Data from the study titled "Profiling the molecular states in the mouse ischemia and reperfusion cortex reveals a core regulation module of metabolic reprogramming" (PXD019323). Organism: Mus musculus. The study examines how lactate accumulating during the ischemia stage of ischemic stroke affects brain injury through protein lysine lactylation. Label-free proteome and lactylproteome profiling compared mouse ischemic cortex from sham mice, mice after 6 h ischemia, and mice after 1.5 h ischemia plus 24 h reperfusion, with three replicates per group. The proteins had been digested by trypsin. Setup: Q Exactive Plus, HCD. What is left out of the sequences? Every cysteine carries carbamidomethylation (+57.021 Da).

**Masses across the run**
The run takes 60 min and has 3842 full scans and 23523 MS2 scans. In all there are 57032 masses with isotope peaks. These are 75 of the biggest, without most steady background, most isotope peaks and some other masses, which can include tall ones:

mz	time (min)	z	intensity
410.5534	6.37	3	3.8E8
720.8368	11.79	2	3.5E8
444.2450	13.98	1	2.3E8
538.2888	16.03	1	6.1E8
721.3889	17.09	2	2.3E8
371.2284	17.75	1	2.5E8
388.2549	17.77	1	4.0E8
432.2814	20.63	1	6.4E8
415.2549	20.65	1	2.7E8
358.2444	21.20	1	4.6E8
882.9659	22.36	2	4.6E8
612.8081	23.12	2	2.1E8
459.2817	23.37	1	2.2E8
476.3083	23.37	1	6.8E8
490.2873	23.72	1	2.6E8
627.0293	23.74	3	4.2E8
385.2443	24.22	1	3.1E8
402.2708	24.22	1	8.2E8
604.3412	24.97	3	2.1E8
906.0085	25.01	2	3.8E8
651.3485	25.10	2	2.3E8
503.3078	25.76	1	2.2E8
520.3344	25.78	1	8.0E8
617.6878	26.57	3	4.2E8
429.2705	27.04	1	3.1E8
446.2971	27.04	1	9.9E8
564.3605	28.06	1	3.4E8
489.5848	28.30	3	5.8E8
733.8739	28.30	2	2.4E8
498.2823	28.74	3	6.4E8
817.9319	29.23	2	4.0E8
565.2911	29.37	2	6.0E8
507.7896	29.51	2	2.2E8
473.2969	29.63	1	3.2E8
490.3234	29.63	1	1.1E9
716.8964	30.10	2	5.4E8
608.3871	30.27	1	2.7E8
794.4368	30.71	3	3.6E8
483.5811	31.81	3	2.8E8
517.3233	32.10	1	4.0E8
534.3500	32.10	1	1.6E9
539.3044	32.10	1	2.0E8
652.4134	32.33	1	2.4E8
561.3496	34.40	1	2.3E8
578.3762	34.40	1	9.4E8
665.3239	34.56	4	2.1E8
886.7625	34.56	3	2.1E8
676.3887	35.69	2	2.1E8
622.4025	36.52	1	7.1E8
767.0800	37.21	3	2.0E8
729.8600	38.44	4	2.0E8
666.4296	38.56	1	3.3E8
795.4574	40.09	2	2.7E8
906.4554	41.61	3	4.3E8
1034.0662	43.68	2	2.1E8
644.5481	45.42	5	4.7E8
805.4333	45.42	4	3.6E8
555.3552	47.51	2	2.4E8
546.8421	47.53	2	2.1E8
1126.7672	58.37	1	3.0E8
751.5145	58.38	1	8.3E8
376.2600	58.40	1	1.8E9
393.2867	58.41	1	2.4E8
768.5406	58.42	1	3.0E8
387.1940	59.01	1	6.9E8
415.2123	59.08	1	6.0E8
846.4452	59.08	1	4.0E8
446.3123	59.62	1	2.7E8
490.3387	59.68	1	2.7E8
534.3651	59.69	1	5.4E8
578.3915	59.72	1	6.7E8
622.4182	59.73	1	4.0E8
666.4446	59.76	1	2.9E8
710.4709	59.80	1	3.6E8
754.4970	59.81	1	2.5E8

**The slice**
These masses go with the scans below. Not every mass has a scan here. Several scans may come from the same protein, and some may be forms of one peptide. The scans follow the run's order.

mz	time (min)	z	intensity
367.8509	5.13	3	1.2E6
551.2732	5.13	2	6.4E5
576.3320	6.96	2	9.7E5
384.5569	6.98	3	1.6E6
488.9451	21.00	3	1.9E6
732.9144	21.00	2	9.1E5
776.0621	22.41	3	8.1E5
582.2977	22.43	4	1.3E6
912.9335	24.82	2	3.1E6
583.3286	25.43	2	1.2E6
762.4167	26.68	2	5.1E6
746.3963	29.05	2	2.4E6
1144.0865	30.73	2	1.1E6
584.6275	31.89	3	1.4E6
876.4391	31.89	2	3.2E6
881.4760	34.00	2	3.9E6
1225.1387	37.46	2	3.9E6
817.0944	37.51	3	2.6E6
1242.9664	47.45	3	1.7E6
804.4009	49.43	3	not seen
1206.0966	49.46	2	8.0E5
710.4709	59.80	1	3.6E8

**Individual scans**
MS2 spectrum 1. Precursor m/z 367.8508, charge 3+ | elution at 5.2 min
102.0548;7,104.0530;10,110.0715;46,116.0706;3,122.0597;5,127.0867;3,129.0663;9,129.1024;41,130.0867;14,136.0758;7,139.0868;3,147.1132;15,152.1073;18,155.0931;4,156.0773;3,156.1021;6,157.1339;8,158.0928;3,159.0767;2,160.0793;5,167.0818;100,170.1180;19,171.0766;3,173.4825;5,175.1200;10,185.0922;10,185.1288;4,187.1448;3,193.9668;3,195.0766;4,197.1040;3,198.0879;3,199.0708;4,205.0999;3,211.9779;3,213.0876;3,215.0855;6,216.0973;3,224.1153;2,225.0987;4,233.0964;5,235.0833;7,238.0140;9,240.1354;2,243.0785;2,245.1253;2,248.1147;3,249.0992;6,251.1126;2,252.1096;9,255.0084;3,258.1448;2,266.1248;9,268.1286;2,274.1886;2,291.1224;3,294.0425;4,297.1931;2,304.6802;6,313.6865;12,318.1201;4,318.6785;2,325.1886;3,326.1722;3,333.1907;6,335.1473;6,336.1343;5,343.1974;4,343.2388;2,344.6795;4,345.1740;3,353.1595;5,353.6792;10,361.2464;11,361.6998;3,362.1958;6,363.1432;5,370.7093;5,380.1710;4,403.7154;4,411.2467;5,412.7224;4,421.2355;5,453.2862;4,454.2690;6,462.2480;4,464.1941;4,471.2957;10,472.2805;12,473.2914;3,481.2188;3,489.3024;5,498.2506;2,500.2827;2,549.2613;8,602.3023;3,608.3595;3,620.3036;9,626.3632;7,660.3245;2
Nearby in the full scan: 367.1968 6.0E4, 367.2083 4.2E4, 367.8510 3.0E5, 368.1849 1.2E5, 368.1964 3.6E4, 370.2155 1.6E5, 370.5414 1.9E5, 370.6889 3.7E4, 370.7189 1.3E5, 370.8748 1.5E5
Fragment assignments: 147.11 -> y1 +K, 361.25 -> y2 +K(+86.04), 489.30 -> y3 +Q, 626.36 -> y4 +H, 313.69 -> y4^2, 370.71 -> y5^2 +N, 421.24 -> y6^2 +T, 129.10 -> y1-H2O, 130.09 -> y1-NH3, 343.24 -> y2-H2O, 471.30 -> y3-H2O, 472.28 -> y3-NH3, 362.20 -> y5-NH3^2, 412.72 -> y6-NH3^2, 243.08 -> b2-H2O, 102.05 -> a1, 233.10 -> a2, 335.15 -> TNH-H2O internal, 353.16 -> TNH internal, 380.17 -> NHQ internal, 481.22 -> TNHQ internal, 104.05 -> immonium M, 110.07 -> immonium H
Leading candidate: EMTNHQK(+86.04)K
Probability correct: 0.90
Other contenders: -

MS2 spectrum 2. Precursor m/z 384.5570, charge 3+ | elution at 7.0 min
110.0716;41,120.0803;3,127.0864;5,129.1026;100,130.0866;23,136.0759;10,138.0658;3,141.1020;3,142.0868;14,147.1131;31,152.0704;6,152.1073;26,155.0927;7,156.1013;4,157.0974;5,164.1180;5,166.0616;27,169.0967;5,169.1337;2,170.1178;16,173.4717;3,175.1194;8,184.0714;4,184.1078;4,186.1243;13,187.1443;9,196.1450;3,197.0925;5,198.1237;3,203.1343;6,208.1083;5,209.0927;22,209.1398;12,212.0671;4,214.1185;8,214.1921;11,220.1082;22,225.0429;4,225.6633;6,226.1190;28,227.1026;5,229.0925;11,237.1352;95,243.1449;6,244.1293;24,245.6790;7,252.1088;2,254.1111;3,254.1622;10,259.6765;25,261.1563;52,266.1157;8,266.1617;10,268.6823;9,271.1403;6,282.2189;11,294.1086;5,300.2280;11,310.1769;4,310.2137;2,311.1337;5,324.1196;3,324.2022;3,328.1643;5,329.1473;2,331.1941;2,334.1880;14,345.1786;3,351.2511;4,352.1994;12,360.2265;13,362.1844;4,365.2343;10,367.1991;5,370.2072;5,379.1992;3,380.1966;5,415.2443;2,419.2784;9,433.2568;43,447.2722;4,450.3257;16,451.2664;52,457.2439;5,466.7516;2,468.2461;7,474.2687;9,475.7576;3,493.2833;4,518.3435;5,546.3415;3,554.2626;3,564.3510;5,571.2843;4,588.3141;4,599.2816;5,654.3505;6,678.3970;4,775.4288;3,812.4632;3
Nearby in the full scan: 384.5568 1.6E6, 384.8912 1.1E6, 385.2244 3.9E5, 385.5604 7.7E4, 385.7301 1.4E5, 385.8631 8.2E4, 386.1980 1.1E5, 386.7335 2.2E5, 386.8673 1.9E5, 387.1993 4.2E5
Fragment assignments: 147.11 -> y1 +K, 261.16 -> y2 +N, 360.23 -> y3 +V, 474.27 -> y4 +N, 588.31 -> y5 +N, 237.14 -> b2 +VH, 451.27 -> b3 +K(+86.04), 564.35 -> b4 +I, 678.40 -> b5 +N, 129.10 -> y1-H2O, 130.09 -> y1-NH3, 243.14 -> y2-H2O, 244.13 -> y2-NH3, 457.24 -> y4-NH3, 571.28 -> y5-NH3, 433.26 -> b3-H2O, 546.34 -> b4-H2O, 209.14 -> a2, 328.16 -> NNV internal, 110.07 -> immonium H
Leading candidate: VHK(+86.04)INNVNK
Probability correct: 0.90
Other contenders: -

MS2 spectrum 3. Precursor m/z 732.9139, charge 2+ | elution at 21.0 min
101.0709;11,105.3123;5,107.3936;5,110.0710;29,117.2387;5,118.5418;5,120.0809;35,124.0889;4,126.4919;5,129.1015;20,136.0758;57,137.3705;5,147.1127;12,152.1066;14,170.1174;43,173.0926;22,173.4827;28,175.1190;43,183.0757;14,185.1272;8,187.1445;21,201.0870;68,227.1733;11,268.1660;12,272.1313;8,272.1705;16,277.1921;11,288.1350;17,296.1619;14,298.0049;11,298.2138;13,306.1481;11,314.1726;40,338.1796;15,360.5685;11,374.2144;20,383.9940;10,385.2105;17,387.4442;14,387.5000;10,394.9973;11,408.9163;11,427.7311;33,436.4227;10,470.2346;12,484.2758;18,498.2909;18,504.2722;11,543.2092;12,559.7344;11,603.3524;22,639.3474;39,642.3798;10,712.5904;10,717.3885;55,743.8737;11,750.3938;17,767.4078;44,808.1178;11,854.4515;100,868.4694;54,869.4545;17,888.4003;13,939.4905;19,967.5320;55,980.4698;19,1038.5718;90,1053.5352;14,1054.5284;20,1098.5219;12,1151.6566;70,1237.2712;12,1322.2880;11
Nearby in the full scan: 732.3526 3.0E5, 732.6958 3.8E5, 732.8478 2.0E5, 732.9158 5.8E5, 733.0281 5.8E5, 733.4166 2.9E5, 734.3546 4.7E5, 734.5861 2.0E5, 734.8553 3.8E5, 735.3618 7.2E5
Fragment assignments: 175.12 -> y1 +R, 374.21 -> y3 +AQ, 717.39 -> y5 +K(+86.04)E, 854.45 -> y6 +H, 427.73 -> y6^2, 967.53 -> y7 +I, 484.28 -> y7^2, 1038.57 -> y8 +A, 1151.66 -> y9 +L, 201.09 -> b2 +EA, 314.17 -> b3 +I, 498.29 -> b5 +LA, 183.08 -> b2-H2O, 296.16 -> b3-H2O, 173.09 -> a2, 185.13 -> AI internal, 298.21 -> AIL internal, 101.07 -> immonium Q, 110.07 -> immonium H
Leading candidate: EAILAIHK(+86.04)EAQR
Probability correct: 0.90
Other contenders: -

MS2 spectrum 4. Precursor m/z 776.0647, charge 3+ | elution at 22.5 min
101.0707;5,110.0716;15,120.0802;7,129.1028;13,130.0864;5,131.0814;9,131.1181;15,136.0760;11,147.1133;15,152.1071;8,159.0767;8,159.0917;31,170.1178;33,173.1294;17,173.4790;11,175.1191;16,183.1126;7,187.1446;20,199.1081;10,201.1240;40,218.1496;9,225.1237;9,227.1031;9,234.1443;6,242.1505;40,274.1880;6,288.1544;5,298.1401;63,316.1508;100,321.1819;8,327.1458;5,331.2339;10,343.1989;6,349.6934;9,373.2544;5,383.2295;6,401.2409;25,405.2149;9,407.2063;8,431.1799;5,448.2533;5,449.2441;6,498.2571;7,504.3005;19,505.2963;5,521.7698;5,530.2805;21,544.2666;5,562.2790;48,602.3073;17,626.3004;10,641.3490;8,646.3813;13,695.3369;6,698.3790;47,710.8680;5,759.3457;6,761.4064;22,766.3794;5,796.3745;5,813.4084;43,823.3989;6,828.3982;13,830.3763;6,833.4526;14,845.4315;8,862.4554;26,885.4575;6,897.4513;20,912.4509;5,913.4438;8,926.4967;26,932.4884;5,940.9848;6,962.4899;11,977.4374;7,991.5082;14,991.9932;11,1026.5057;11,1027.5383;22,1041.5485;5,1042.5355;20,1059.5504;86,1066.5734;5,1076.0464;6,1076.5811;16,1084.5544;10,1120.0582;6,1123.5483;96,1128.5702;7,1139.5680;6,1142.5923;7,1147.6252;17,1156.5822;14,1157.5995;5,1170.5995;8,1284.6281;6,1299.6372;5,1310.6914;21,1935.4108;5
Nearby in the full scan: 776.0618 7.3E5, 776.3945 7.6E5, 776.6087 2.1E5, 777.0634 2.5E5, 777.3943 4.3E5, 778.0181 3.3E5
Fragment assignments: 175.12 -> y1 +R, 274.19 -> y2 +V, 373.25 -> y3 +V, 504.30 -> y4 +M, 641.35 -> y5 +H, 321.18 -> y5^2, 698.38 -> y6 +G, 349.69 -> y6^2, 813.41 -> y7 +D, 407.21 -> y7^2, 926.50 -> y8 +L, 1027.54 -> y9 +T, 1156.58 -> y10 +E, 1284.63 -> y11 +Q, 940.98 -> y15^2, 991.51 -> y16^2 +T, 1084.55 -> y17^2 +W, 159.08 -> b2 +AS, 602.31 -> b5 +WTR, 828.40 -> b7 +PE, 1042.54 -> b8 +K(+86.04), 521.77 -> b8^2, 1170.60 -> b9 +Q, 1299.64 -> b10 +E, 796.37 -> y7-NH3, 1139.57 -> y10-NH3, 1076.05 -> y17-NH3^2, 327.15 -> b3-H2O, 131.08 -> a2, 1142.59 -> a9, 101.07 -> immonium Q, 110.07 -> immonium H, 159.09 -> immonium W
Leading candidate: ASWTRPEK(+86.04)QETLDGHMVVR
Probability correct: 0.90
Other contenders: -

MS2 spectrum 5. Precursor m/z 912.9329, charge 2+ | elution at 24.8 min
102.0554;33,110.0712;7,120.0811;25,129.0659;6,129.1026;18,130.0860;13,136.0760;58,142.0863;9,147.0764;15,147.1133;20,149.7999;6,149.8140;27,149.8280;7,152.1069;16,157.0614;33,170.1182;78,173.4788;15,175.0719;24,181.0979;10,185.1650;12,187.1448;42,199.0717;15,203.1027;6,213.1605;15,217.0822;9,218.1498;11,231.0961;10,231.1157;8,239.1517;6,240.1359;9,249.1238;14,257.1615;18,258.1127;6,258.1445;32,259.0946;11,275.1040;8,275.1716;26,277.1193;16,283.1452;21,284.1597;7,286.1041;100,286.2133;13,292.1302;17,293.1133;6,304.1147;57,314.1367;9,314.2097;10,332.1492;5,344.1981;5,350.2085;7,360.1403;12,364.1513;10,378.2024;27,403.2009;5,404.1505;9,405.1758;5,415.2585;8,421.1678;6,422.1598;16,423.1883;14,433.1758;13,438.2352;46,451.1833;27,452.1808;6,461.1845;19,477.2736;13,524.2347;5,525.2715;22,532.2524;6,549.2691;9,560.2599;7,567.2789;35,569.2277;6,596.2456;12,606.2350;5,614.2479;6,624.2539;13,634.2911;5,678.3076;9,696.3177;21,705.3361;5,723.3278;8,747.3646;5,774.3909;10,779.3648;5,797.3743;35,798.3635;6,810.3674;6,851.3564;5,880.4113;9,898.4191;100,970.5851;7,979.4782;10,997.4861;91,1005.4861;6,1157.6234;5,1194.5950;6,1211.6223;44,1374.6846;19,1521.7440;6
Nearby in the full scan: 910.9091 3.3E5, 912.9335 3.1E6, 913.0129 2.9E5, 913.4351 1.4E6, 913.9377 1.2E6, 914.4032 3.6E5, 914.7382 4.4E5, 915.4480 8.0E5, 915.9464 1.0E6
Fragment assignments: 147.11 -> y1 +K, 275.17 -> y2 +Q, 438.24 -> y3 +Y, 567.28 -> y4 +E, 696.32 -> y5 +E, 797.37 -> y6 +T, 898.42 -> y7 +T, 997.49 -> y8 +V, 1211.62 -> y9 +K(+86.04), 1374.68 -> y10 +Y, 1521.74 -> y11 +F, 175.07 -> b2 +SS, 304.11 -> b3 +E, 451.18 -> b4 +F, 614.25 -> b5 +Y, 129.10 -> y1-H2O, 130.09 -> y1-NH3, 257.16 -> y2-H2O, 258.14 -> y2-NH3, 549.27 -> y4-H2O, 678.31 -> y5-H2O, 779.36 -> y6-H2O, 880.41 -> y7-H2O, 979.48 -> y8-H2O, 1194.60 -> y9-NH3, 157.06 -> b2-H2O, 286.10 -> b3-H2O, 433.18 -> b4-H2O, 810.37 -> b6-H2O, 147.08 -> a2, 423.19 -> a4, 199.07 -> SE-H2O internal, 203.10 -> TT internal, 217.08 -> SE internal, 231.10 -> TE internal, 249.12 -> EF-CO internal, 259.09 -> EE internal, 275.10 -> EY-H2O internal, 277.12 -> EF internal, 286.21 -> K(+86.04)V-CO internal, 292.13 -> YQ internal, 293.11 -> EY internal, 314.21 -> K(+86.04)V internal, 350.21 -> YK(+86.04)-CO internal, 360.14 -> TEE internal, 364.15 -> SEF internal, 378.20 -> YK(+86.04) internal, 415.26 -> K(+86.04)VT internal, 422.16 -> EEY internal, 477.27 -> YK(+86.04)V internal, 525.27 -> FYK(+86.04) internal, 102.06 -> immonium E, 120.08 -> immonium F, 136.08 -> immonium Y
Leading candidate: SSEFYK(+86.04)VTTEEYQK
Probability correct: 0.90
Other contenders: -

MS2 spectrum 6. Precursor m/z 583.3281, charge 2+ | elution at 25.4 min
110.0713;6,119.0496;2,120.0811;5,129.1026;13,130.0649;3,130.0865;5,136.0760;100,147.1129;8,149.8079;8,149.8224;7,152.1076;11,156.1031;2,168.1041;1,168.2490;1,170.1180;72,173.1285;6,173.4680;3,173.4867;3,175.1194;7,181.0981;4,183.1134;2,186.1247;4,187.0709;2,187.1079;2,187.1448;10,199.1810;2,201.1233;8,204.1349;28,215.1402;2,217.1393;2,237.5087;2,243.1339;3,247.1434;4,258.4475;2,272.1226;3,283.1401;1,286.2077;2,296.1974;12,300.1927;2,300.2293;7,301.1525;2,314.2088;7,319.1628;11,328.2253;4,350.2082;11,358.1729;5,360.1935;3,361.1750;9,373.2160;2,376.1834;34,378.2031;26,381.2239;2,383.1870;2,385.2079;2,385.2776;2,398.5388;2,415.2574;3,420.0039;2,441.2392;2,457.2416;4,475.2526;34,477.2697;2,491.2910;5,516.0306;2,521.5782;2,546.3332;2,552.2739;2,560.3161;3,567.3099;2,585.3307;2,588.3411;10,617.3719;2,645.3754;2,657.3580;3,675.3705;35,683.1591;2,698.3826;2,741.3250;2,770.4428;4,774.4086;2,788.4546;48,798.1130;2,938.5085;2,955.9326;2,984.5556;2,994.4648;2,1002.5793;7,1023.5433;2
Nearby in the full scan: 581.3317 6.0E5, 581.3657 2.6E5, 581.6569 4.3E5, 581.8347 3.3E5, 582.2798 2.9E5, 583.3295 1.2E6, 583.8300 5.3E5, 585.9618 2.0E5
Fragment assignments: 147.11 -> y1 +K, 204.13 -> y2 +G, 319.16 -> y3 +D, 376.18 -> y4 +G, 475.25 -> y5 +V, 588.34 -> y6 +I, 675.37 -> y7 +S, 788.45 -> y8 +L, 1002.58 -> y9 +K(+86.04), 378.20 -> b2 +YK(+86.04), 491.29 -> b3 +L, 129.10 -> y1-H2O, 130.09 -> y1-NH3, 186.12 -> y2-H2O, 187.11 -> y2-NH3, 301.15 -> y3-H2O, 358.17 -> y4-H2O, 457.24 -> y5-H2O, 657.36 -> y7-H2O, 770.44 -> y8-H2O, 360.19 -> b2-H2O, 361.18 -> b2-NH3, 560.32 -> b4-H2O, 350.21 -> a2, 173.13 -> LS-CO internal, 183.11 -> LS-H2O internal, 201.12 -> LS internal, 272.12 -> VGD internal, 296.20 -> LSI-H2O internal, 300.19 -> SIV internal, 300.23 -> K(+86.04)L-CO internal, 314.21 -> LSI internal, 328.23 -> K(+86.04)L internal, 385.21 -> IVGD internal, 415.26 -> K(+86.04)LS internal, 136.08 -> immonium Y
Leading candidate: YK(+86.04)LSIVGDGK
Probability correct: 0.90
Other contenders: -

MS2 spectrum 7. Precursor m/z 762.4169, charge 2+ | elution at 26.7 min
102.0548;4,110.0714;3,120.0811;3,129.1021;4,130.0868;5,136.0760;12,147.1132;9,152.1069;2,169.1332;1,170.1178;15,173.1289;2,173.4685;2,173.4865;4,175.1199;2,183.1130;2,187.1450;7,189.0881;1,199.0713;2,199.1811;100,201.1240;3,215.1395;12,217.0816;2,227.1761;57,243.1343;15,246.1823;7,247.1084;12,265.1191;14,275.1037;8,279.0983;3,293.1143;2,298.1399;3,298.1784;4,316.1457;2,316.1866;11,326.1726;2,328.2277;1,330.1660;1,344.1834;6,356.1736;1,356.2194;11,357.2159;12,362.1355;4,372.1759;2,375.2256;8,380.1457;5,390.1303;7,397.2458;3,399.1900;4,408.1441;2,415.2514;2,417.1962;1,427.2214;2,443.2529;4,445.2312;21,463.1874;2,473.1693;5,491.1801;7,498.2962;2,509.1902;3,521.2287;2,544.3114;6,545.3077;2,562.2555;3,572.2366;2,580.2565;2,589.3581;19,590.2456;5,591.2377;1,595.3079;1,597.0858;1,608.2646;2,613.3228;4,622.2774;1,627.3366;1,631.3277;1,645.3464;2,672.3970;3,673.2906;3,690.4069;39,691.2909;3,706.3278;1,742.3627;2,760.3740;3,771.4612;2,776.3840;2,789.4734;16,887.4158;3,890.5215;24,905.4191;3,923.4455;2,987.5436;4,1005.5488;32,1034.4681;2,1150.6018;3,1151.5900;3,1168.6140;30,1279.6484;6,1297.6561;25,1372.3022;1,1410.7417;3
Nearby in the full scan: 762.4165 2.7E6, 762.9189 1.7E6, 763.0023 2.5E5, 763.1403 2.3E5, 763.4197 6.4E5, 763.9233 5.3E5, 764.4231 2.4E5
Fragment assignments: 147.11 -> y1 +K, 246.18 -> y2 +V, 375.23 -> y3 +E, 589.36 -> y4 +K(+86.04), 690.41 -> y5 +T, 789.47 -> y6 +V, 890.52 -> y7 +T, 1005.55 -> y8 +D, 1168.61 -> y9 +Y, 1297.66 -> y10 +E, 1410.74 -> y11 +L, 227.18 -> b2 +LL, 356.22 -> b3 +E, 129.10 -> y1-H2O, 130.09 -> y1-NH3, 357.22 -> y3-H2O, 672.40 -> y5-H2O, 771.46 -> y6-H2O, 987.54 -> y8-H2O, 1150.60 -> y9-H2O, 1151.59 -> y9-NH3, 1279.65 -> y10-H2O, 199.18 -> a2, 328.23 -> a3, 173.13 -> TV-CO internal, 183.11 -> TV-H2O internal, 189.09 -> DT-CO internal, 199.07 -> DT-H2O internal, 201.12 -> TV internal, 215.14 -> LE-CO internal, 217.08 -> DT internal, 243.13 -> LE internal, 265.12 -> EY-CO internal, 275.10 -> EY-H2O internal, 279.10 -> YD internal, 293.11 -> EY internal, 298.18 -> TK(+86.04)-H2O internal, 316.19 -> TK(+86.04) internal, 326.17 -> K(+86.04)E-H2O internal, 344.18 -> K(+86.04)E internal, 362.14 -> YDT-H2O internal, 380.15 -> YDT internal, 390.13 -> EYD-H2O internal, 408.14 -> EYD internal, 417.20 -> DTVT internal, 427.22 -> TK(+86.04)E-H2O internal, 443.25 -> K(+86.04)EV internal, 445.23 -> TK(+86.04)E internal, 509.19 -> EYDT internal, 521.23 -> LEYD internal, 102.05 -> immonium E, 136.08 -> immonium Y
Leading candidate: LLEYDTVTK(+86.04)EVK
Probability correct: 0.90
Other contenders: -

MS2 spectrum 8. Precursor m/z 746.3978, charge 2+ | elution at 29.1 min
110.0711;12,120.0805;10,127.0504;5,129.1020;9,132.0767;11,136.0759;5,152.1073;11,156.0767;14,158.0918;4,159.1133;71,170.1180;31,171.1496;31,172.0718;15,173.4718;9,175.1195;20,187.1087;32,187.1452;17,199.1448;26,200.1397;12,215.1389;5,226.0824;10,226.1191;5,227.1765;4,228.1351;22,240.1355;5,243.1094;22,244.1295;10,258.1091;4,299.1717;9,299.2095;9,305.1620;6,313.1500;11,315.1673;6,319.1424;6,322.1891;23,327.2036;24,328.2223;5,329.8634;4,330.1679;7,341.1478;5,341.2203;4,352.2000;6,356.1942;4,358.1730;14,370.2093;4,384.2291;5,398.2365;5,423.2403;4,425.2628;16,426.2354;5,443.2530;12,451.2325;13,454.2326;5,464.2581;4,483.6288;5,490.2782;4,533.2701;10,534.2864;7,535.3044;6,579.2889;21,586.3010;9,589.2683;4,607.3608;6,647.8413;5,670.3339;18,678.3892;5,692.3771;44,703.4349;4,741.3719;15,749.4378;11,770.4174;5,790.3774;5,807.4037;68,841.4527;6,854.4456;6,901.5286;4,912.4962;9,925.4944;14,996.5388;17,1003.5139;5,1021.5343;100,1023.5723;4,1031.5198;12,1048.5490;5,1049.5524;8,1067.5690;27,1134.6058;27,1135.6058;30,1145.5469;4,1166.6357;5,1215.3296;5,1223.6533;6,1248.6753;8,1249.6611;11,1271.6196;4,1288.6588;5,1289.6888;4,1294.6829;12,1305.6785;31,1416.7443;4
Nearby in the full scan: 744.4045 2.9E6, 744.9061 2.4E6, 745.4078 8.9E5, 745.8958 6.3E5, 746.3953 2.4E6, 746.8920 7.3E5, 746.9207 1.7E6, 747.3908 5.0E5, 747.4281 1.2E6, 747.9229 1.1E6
Fragment assignments: 175.12 -> y1 +R, 322.19 -> y2 +F, 451.23 -> y3 +E, 579.29 -> y4 +Q, 692.38 -> y5 +I, 807.40 -> y6 +D, 1021.53 -> y7 +K(+86.04), 1134.61 -> y8 +I, 1248.68 -> y9 +N, 1305.68 -> y10 +G, 187.11 -> b2 +SV, 244.13 -> b3 +G, 358.17 -> b4 +N, 158.09 -> y1-NH3, 305.16 -> y2-NH3, 790.38 -> y6-NH3, 1003.51 -> y7-H2O, 1288.66 -> y10-NH3, 226.12 -> b3-H2O, 341.15 -> b4-NH3, 454.23 -> b5-NH3, 159.11 -> a2, 172.07 -> GN internal, 200.14 -> NI-CO internal, 228.14 -> NI internal, 258.11 -> QE internal, 328.22 -> IK(+86.04) internal, 330.17 -> K(+86.04)D internal, 443.25 -> IK(+86.04)D internal, 120.08 -> immonium F, 1135.61 -> y8 M+1
Leading candidate: SVGNIK(+86.04)DIQEFR
Probability correct: 0.90
Other contenders: -

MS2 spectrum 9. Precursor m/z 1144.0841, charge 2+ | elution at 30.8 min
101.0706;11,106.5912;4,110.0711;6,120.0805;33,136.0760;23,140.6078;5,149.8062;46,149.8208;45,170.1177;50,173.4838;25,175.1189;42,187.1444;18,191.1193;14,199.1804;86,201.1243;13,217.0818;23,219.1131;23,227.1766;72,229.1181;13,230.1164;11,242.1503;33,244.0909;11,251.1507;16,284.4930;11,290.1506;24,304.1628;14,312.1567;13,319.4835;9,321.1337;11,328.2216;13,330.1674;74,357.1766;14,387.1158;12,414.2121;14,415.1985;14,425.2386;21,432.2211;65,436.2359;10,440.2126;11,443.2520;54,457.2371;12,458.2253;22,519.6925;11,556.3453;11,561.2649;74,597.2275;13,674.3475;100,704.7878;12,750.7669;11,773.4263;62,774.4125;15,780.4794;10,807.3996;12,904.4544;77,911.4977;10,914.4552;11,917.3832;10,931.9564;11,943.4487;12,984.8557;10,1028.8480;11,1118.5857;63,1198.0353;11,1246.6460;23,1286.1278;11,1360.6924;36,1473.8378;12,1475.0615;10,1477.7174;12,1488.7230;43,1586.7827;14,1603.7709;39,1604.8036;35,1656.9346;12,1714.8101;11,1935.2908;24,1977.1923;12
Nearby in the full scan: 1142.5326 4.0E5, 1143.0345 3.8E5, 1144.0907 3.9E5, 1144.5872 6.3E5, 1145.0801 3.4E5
Fragment assignments: 175.12 -> y1 +R, 304.16 -> y2 +E, 432.22 -> y3 +Q, 561.26 -> y4 +E, 674.35 -> y5 +L, 773.43 -> y6 +V, 904.45 -> y7 +M, 1118.59 -> y8 +K(+86.04), 1246.65 -> y9 +Q, 1360.69 -> y10 +N, 1488.72 -> y11 +Q, 1603.77 -> y12 +D, 227.18 -> b2 +LI, 328.22 -> b3 +T, 443.25 -> b4 +D, 807.40 -> b13^2, 414.21 -> y3-H2O, 415.20 -> y3-NH3, 1714.81 -> y13-NH3, 914.46 -> y14-NH3^2, 425.24 -> b4-H2O, 199.18 -> a2, 201.12 -> DL-CO internal, 217.08 -> TD internal, 229.12 -> DL internal, 242.15 -> LQ internal, 244.09 -> QD internal, 312.16 -> ITD-H2O internal, 330.17 -> ITD internal, 357.18 -> DLQ internal, 457.24 -> NQK(+86.04) internal, 458.23 -> TDLQ internal, 101.07 -> immonium Q
Leading candidate: LITDLQDQNQK(+86.04)MVLEQER
Probability correct: 0.90
Other contenders: -

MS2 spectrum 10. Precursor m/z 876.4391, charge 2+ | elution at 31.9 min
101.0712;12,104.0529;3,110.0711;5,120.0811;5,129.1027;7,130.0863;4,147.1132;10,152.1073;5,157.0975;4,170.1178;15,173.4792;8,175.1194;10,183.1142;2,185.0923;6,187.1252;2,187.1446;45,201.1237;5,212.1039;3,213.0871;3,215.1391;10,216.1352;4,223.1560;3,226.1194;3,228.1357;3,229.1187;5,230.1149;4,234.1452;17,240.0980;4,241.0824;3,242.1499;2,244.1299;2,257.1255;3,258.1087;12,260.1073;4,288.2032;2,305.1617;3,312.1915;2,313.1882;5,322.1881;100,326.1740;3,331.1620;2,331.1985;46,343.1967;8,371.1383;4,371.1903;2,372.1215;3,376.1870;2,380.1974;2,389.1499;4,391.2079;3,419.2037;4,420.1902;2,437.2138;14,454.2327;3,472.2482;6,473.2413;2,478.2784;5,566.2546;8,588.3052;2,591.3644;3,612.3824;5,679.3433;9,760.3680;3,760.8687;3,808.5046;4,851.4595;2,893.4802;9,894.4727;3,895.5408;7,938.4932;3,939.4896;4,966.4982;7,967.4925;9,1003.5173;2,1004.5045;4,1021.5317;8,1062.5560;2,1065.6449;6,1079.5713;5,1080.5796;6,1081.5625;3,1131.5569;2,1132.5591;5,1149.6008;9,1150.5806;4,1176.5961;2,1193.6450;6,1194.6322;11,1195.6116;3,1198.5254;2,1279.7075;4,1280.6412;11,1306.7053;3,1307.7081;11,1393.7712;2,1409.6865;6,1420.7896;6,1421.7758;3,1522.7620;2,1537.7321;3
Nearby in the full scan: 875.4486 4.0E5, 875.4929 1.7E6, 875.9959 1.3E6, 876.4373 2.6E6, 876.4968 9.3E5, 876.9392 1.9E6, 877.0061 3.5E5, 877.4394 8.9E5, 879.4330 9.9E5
Fragment assignments: 175.12 -> y1 +R, 322.19 -> y2 +F, 437.21 -> y3 +D, 566.25 -> y4 +E, 679.34 -> y5 +L, 893.48 -> y6 +K(+86.04), 1021.53 -> y7 +Q, 1149.60 -> y8 +Q, 1280.64 -> y9 +M, 1409.69 -> y10 +E, 1537.73 -> y11 +Q, 215.14 -> b2 +TI, 343.20 -> b3 +Q, 472.25 -> b4 +E, 305.16 -> y2-NH3, 419.20 -> y3-H2O, 420.19 -> y3-NH3, 1003.52 -> y7-H2O, 1004.50 -> y7-NH3, 1131.56 -> y8-H2O, 1132.56 -> y8-NH3, 760.37 -> y11-H2O^2, 760.87 -> y11-NH3^2, 326.17 -> b3-NH3, 454.23 -> b4-H2O, 187.14 -> a2, 230.11 -> QE-CO internal, 240.10 -> QE-H2O internal, 242.15 -> IQ internal, 257.13 -> QQ internal, 258.11 -> QE internal, 260.11 -> MQ internal, 371.14 -> QEM-H2O internal, 371.19 -> IQE internal, 389.15 -> QEM internal, 101.07 -> immonium Q, 104.05 -> immonium M, 120.08 -> immonium F
Leading candidate: TIQEMQQK(+86.04)LEDFR
Probability correct: 0.90
Other contenders: -

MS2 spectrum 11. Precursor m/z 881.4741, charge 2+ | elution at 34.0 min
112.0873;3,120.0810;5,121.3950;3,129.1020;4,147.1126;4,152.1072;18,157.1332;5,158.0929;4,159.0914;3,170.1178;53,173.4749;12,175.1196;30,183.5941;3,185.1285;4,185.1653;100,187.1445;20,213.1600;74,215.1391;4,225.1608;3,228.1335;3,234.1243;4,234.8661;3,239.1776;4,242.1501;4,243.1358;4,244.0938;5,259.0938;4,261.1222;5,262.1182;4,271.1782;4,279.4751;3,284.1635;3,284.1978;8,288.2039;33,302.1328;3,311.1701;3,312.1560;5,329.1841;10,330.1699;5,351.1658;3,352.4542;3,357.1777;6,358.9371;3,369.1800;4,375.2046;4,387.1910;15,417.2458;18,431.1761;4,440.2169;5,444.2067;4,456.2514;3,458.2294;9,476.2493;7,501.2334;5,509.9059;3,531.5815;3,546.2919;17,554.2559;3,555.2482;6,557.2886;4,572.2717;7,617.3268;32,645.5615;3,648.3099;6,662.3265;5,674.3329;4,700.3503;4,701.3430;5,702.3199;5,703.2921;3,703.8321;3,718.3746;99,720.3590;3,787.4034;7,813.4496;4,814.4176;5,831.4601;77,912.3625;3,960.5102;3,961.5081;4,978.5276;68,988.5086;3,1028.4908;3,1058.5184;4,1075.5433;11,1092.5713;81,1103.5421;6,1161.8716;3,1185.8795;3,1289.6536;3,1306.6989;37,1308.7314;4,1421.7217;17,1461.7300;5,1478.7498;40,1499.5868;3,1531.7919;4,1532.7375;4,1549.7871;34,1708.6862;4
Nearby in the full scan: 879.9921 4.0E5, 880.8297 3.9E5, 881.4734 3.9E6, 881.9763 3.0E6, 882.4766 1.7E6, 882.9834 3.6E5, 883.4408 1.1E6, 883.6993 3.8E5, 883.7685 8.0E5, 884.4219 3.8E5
Fragment assignments: 175.12 -> y1 +R, 288.20 -> y2 +L, 417.25 -> y3 +E, 546.29 -> y4 +E, 617.33 -> y5 +A, 718.37 -> y6 +T, 831.46 -> y7 +I, 978.53 -> y8 +F, 1092.57 -> y9 +N, 1306.70 -> y10 +K(+86.04), 1421.72 -> y11 +D, 1478.75 -> y12 +G, 1549.79 -> y13 +A, 213.16 -> b2 +VL, 284.20 -> b3 +A, 456.25 -> b5 +GD, 158.09 -> y1-NH3, 271.18 -> y2-NH3, 701.34 -> y6-NH3, 813.45 -> y7-H2O, 960.51 -> y8-H2O, 961.51 -> y8-NH3, 1075.54 -> y9-NH3, 1461.73 -> y12-NH3, 1531.79 -> y13-H2O, 185.17 -> a2, 157.13 -> LA-CO internal, 185.13 -> LA internal, 187.14 -> IT-CO internal, 215.14 -> IT internal, 234.12 -> NF-CO internal, 242.15 -> LAG internal, 243.14 -> EL internal, 244.09 -> AGD internal, 259.09 -> EE internal, 262.12 -> NF internal, 302.13 -> TAE internal, 329.18 -> K(+86.04)N internal, 357.18 -> LAGD internal, 375.20 -> NFI internal, 387.19 -> GDK(+86.04) internal, 431.18 -> TAEE internal, 444.21 -> DK(+86.04)N internal, 476.25 -> K(+86.04)NF internal, 501.23 -> GDK(+86.04)N internal, 112.09 -> immonium R-NH3, 120.08 -> immonium F
Leading candidate: VLAGDK(+86.04)NFITAEELR
Probability correct: 0.90
Other contenders: -

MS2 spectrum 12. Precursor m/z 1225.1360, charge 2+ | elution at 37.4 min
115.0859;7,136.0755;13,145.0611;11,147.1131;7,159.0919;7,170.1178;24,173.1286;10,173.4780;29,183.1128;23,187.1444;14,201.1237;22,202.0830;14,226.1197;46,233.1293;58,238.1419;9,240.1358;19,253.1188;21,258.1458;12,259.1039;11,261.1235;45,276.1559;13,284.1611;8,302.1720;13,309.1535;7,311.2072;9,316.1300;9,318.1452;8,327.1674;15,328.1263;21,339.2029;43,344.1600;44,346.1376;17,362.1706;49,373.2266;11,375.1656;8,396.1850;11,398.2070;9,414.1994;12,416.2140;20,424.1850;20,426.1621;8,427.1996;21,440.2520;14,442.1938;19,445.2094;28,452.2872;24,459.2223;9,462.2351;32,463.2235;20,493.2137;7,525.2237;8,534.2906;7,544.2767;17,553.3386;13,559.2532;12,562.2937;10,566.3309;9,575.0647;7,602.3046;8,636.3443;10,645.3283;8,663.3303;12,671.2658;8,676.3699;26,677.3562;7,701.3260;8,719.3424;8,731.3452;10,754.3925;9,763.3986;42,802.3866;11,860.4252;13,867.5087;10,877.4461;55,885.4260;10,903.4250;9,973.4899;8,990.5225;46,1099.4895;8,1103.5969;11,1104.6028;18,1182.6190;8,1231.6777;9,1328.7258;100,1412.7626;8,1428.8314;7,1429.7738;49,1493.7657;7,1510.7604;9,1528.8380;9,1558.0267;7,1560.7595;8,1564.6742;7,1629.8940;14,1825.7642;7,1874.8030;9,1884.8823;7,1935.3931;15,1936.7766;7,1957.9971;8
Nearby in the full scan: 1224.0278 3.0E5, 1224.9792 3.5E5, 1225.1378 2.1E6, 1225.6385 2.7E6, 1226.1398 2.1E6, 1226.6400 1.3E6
Fragment assignments: 147.11 -> y1 +K, 276.16 -> y2 +E, 462.24 -> y3 +W, 676.37 -> y4 +K(+86.04), 763.40 -> y5 +S, 877.45 -> y6 +N, 990.52 -> y7 +I, 1231.68 -> y9 +QI, 1328.73 -> y10 +P, 1429.77 -> y11 +T, 1528.84 -> y12 +V, 1629.89 -> y13 +T, 201.12 -> b2 +LS, 258.15 -> b3 +G, 459.22 -> b5 +SN, 719.34 -> b7 +PY, 445.21 -> y3-NH3, 860.43 -> y6-NH3, 973.49 -> y7-NH3, 1412.76 -> y11-NH3, 183.11 -> b2-H2O, 240.14 -> b3-H2O, 327.17 -> b4-H2O, 442.19 -> b5-NH3, 701.33 -> b7-H2O, 802.39 -> b8-H2O, 903.43 -> b9-H2O, 173.13 -> a2, 259.10 -> GSN internal, 284.16 -> TTV-H2O internal, 302.17 -> TTV internal, 339.20 -> PQI internal, 344.16 -> PYT-H2O internal, 346.14 -> SGSN internal, 362.17 -> PYT internal, 375.17 -> NPY internal, 398.21 -> NSK(+86.04)-H2O internal, 416.21 -> NSK(+86.04) internal, 440.25 -> TPQI internal, 452.29 -> PQII internal, 463.22 -> PYTT internal, 566.33 -> PQIIN internal, 136.08 -> immonium Y, 159.09 -> immonium W
Leading candidate: LSGSNPYTTVTPQIINSK(+86.04)WEK
Probability correct: 0.90
Other contenders: -

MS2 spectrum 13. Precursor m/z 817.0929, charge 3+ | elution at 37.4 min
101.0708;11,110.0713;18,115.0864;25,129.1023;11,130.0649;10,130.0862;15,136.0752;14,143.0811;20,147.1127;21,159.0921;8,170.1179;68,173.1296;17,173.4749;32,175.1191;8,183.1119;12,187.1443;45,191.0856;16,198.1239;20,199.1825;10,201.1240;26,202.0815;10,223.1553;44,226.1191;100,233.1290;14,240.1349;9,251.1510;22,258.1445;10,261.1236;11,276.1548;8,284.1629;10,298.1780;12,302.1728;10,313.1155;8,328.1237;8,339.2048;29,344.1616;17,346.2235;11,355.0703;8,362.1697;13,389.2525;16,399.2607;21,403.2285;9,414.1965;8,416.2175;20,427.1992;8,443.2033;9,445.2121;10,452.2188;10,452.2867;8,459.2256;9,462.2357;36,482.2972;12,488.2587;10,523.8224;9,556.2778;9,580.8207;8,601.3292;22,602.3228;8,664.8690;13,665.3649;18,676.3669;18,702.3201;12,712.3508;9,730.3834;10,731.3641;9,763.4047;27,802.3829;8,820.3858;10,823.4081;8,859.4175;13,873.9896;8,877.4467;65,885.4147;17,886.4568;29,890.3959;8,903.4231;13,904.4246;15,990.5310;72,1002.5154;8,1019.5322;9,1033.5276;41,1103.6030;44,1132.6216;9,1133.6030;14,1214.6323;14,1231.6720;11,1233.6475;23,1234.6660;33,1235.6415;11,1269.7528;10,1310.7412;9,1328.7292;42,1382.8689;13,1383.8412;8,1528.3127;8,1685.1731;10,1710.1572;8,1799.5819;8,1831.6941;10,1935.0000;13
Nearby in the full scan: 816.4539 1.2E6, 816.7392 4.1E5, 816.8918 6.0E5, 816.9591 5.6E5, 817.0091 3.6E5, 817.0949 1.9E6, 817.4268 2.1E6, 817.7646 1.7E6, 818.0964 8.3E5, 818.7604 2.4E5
The same neutral mass as scan 12, in a different charge state and at about the same time. Recurring here: that scan's y2, y3, y4, y5, y6, y7, y9 and y10.
Fragment assignments: 147.11 -> y1 +K, 276.15 -> y2 +E, 462.24 -> y3 +W, 676.37 -> y4 +K(+86.04), 763.40 -> y5 +S, 877.45 -> y6 +N, 990.53 -> y7 +I, 1103.60 -> y8 +I, 1231.67 -> y9 +Q, 1328.73 -> y10 +P, 664.87 -> y10^2, 201.12 -> b2 +LS, 258.14 -> b3 +G, 459.23 -> b5 +SN, 556.28 -> b6 +P, 820.39 -> b8 +YT, 129.10 -> y1-H2O, 130.09 -> y1-NH3, 445.21 -> y3-NH3, 859.42 -> y6-H2O, 1214.63 -> y9-NH3, 183.11 -> b2-H2O, 240.13 -> b3-H2O, 702.32 -> b7-NH3, 802.38 -> b8-H2O, 903.42 -> b9-H2O, 173.13 -> a2, 284.16 -> TTV-H2O internal, 298.18 -> VTP internal, 302.17 -> TTV internal, 339.20 -> PQI internal, 344.16 -> PYT-H2O internal, 362.17 -> PYT internal, 416.22 -> NSK(+86.04) internal, 452.29 -> PQII internal, 101.07 -> immonium Q, 136.08 -> immonium Y, 159.09 -> immonium W, 665.36 -> y10^2 M+1, 904.42 -> b9-H2O M+1
Leading candidate: LSGSNPYTTVTPQIINSK(+86.04)WEK
Probability correct: 0.90
Other contenders: -

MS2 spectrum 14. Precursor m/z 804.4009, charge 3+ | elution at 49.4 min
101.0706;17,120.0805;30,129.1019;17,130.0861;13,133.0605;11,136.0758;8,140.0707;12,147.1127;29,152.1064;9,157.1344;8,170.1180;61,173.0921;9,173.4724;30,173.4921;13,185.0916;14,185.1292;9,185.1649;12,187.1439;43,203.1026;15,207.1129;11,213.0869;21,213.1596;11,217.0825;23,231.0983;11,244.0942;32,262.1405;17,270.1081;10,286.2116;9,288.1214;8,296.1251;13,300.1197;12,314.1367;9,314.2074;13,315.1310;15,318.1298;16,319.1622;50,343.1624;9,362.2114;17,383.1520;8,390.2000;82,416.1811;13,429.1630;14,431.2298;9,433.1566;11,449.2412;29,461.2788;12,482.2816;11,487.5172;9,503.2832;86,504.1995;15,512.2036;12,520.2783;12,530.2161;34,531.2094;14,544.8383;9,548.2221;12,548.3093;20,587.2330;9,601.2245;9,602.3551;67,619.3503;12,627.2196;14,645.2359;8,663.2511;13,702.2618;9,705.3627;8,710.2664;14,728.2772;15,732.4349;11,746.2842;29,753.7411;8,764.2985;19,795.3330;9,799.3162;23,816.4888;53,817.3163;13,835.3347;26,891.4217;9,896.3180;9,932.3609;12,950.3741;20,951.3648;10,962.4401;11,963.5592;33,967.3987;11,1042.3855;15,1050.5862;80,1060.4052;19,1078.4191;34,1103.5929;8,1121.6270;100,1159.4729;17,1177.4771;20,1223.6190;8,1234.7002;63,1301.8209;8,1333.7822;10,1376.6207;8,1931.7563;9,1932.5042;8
Fragment assignments: 147.11 -> y1 +K, 262.14 -> y2 +D, 319.16 -> y3 +G, 390.20 -> y4 +A, 503.28 -> y5 +L, 602.36 -> y6 +V, 816.49 -> y7 +K(+86.04), 963.56 -> y8 +F, 482.28 -> y8^2, 1050.59 -> y9 +S, 1121.63 -> y10 +A, 1234.70 -> y11 +I, 1333.78 -> y12 +V, 231.10 -> b2 +ET, 548.22 -> b5 +TDT, 663.25 -> b6 +D, 764.30 -> b7 +T, 835.33 -> b8 +A, 950.37 -> b9 +D, 1078.42 -> b10 +Q, 1177.48 -> b11 +V, 129.10 -> y1-H2O, 130.09 -> y1-NH3, 213.09 -> b2-H2O, 314.14 -> b3-H2O, 429.16 -> b4-H2O, 530.22 -> b5-H2O, 645.24 -> b6-H2O, 746.28 -> b7-H2O, 817.32 -> b8-H2O, 932.36 -> b9-H2O, 1060.41 -> b10-H2O, 1159.47 -> b11-H2O, 203.10 -> a2, 157.13 -> IA-CO internal, 173.09 -> TA internal, 185.13 -> IA internal, 185.16 -> VI-CO internal, 213.16 -> VI internal, 217.08 -> TD internal, 244.09 -> DQ internal, 270.11 -> DTA-H2O internal, 286.21 -> K(+86.04)V-CO internal, 288.12 -> DTA internal, 300.12 -> TTD-H2O internal, 314.21 -> K(+86.04)V internal, 315.13 -> ADQ internal, 318.13 -> TTD internal, 343.16 -> DQV internal, 362.21 -> FK(+86.04) internal, 416.18 -> TADQ internal, 431.23 -> SFK(+86.04)-H2O internal, 433.16 -> TDTD internal, 449.24 -> SFK(+86.04) internal, 461.28 -> FK(+86.04)V internal, 520.28 -> ASFK(+86.04) internal, 548.31 -> SFK(+86.04)V internal, 101.07 -> immonium Q, 120.08 -> immonium F
Leading candidate: ETTDTDTADQVIASFK(+86.04)VLAGDK
Probability correct: 0.90
Other contenders: -

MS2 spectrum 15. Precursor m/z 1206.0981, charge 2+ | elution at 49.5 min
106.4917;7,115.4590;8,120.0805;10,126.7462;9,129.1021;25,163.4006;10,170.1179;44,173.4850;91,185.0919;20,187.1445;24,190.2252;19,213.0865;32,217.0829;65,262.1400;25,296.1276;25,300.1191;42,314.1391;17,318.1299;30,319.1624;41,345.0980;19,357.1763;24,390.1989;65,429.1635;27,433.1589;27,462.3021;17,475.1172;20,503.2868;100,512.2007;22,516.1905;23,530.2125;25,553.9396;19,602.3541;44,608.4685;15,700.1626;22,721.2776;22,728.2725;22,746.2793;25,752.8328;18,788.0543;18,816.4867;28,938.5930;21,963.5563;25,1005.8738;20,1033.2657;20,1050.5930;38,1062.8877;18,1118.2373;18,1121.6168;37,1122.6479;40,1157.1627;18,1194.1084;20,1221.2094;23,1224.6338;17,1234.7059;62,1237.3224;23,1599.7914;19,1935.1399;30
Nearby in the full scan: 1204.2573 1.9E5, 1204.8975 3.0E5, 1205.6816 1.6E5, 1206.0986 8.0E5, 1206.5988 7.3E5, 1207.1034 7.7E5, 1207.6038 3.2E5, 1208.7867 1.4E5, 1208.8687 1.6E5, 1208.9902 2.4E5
Fragment assignments: 262.14 -> y2 +DK, 319.16 -> y3 +G, 390.20 -> y4 +A, 503.29 -> y5 +L, 602.35 -> y6 +V, 816.49 -> y7 +K(+86.04), 963.56 -> y8 +F, 1050.59 -> y9 +S, 1121.62 -> y10 +A, 1234.71 -> y11 +I, 129.10 -> y1-H2O, 213.09 -> b2-H2O, 314.14 -> b3-H2O, 429.16 -> b4-H2O, 530.21 -> b5-H2O, 746.28 -> b7-H2O, 300.12 -> TTD-H2O internal, 318.13 -> TTD internal, 357.18 -> LAGD internal, 433.16 -> TDTD internal, 120.08 -> immonium F
Leading candidate: ETTDTDTADQVIASFK(+86.04)VLAGDK
Probability correct: 0.40
Other contenders: anything else - 0.60

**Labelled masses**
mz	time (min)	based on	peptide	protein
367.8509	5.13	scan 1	EMTNHQK(+86.04)K	Kif5b
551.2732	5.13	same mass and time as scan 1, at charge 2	EMTNHQK(+86.04)K	Kif5b
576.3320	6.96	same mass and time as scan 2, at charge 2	VHK(+86.04)INNVNK	Actn4
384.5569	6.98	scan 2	VHK(+86.04)INNVNK	Actn4
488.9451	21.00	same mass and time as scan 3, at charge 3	EAILAIHK(+86.04)EAQR	Actn4
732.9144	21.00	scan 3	EAILAIHK(+86.04)EAQR	Actn4
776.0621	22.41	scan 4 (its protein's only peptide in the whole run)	ASWTRPEK(+86.04)QETLDGHMVVR	Ncam1 (rests on one peptide)
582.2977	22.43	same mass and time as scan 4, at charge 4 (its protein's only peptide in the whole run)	ASWTRPEK(+86.04)QETLDGHMVVR	Ncam1 (rests on one peptide)
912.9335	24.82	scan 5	SSEFYK(+86.04)VTTEEYQK	Chchd3
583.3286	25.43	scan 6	YK(+86.04)LSIVGDGK	Gria3
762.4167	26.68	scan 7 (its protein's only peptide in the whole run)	LLEYDTVTK(+86.04)EVK	Apmap (rests on one peptide)
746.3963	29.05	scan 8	SVGNIK(+86.04)DIQEFR	Gria3
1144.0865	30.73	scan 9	LITDLQDQNQK(+86.04)MVLEQER	Kif5b
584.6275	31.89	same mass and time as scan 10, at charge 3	TIQEMQQK(+86.04)LEDFR	Actn4
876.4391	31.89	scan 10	TIQEMQQK(+86.04)LEDFR	Actn4
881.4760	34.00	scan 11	VLAGDK(+86.04)NFITAEELR	Actn4
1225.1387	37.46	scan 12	LSGSNPYTTVTPQIINSK(+86.04)WEK	Actn4
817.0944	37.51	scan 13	LSGSNPYTTVTPQIINSK(+86.04)WEK	Actn4
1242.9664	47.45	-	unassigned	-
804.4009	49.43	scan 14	ETTDTDTADQVIASFK(+86.04)VLAGDK	Actn4
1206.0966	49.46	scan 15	ETTDTDTADQVIASFK(+86.04)VLAGDK (only a guess)	Actn4, if the peptide is right
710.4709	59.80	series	probably an ethoxylated polymer, in a series 44.026 Da apart in neutral mass	-

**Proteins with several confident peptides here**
- Scans 1 and 9: 2 peptides of Kinesin-1 heavy chain (Kif5b, Q61768). These scans cover residues 542-549 and 729-746 of its 963 residues.
- Scans 2, 3, 10, 11, 12, 13 and 14: 6 peptides of Alpha-actinin-4 (Actn4, P57780). These scans cover residues 107-115, 325-337, 586-597, 606-626 and 839-869 of its 912 residues. Scan 15 may belong here too.
- Scans 6 and 8: 2 peptides of Glutamate receptor 3 (Gria3, Q9Z2W9). These scans cover residues 186-197 and 464-473 of its 888 residues.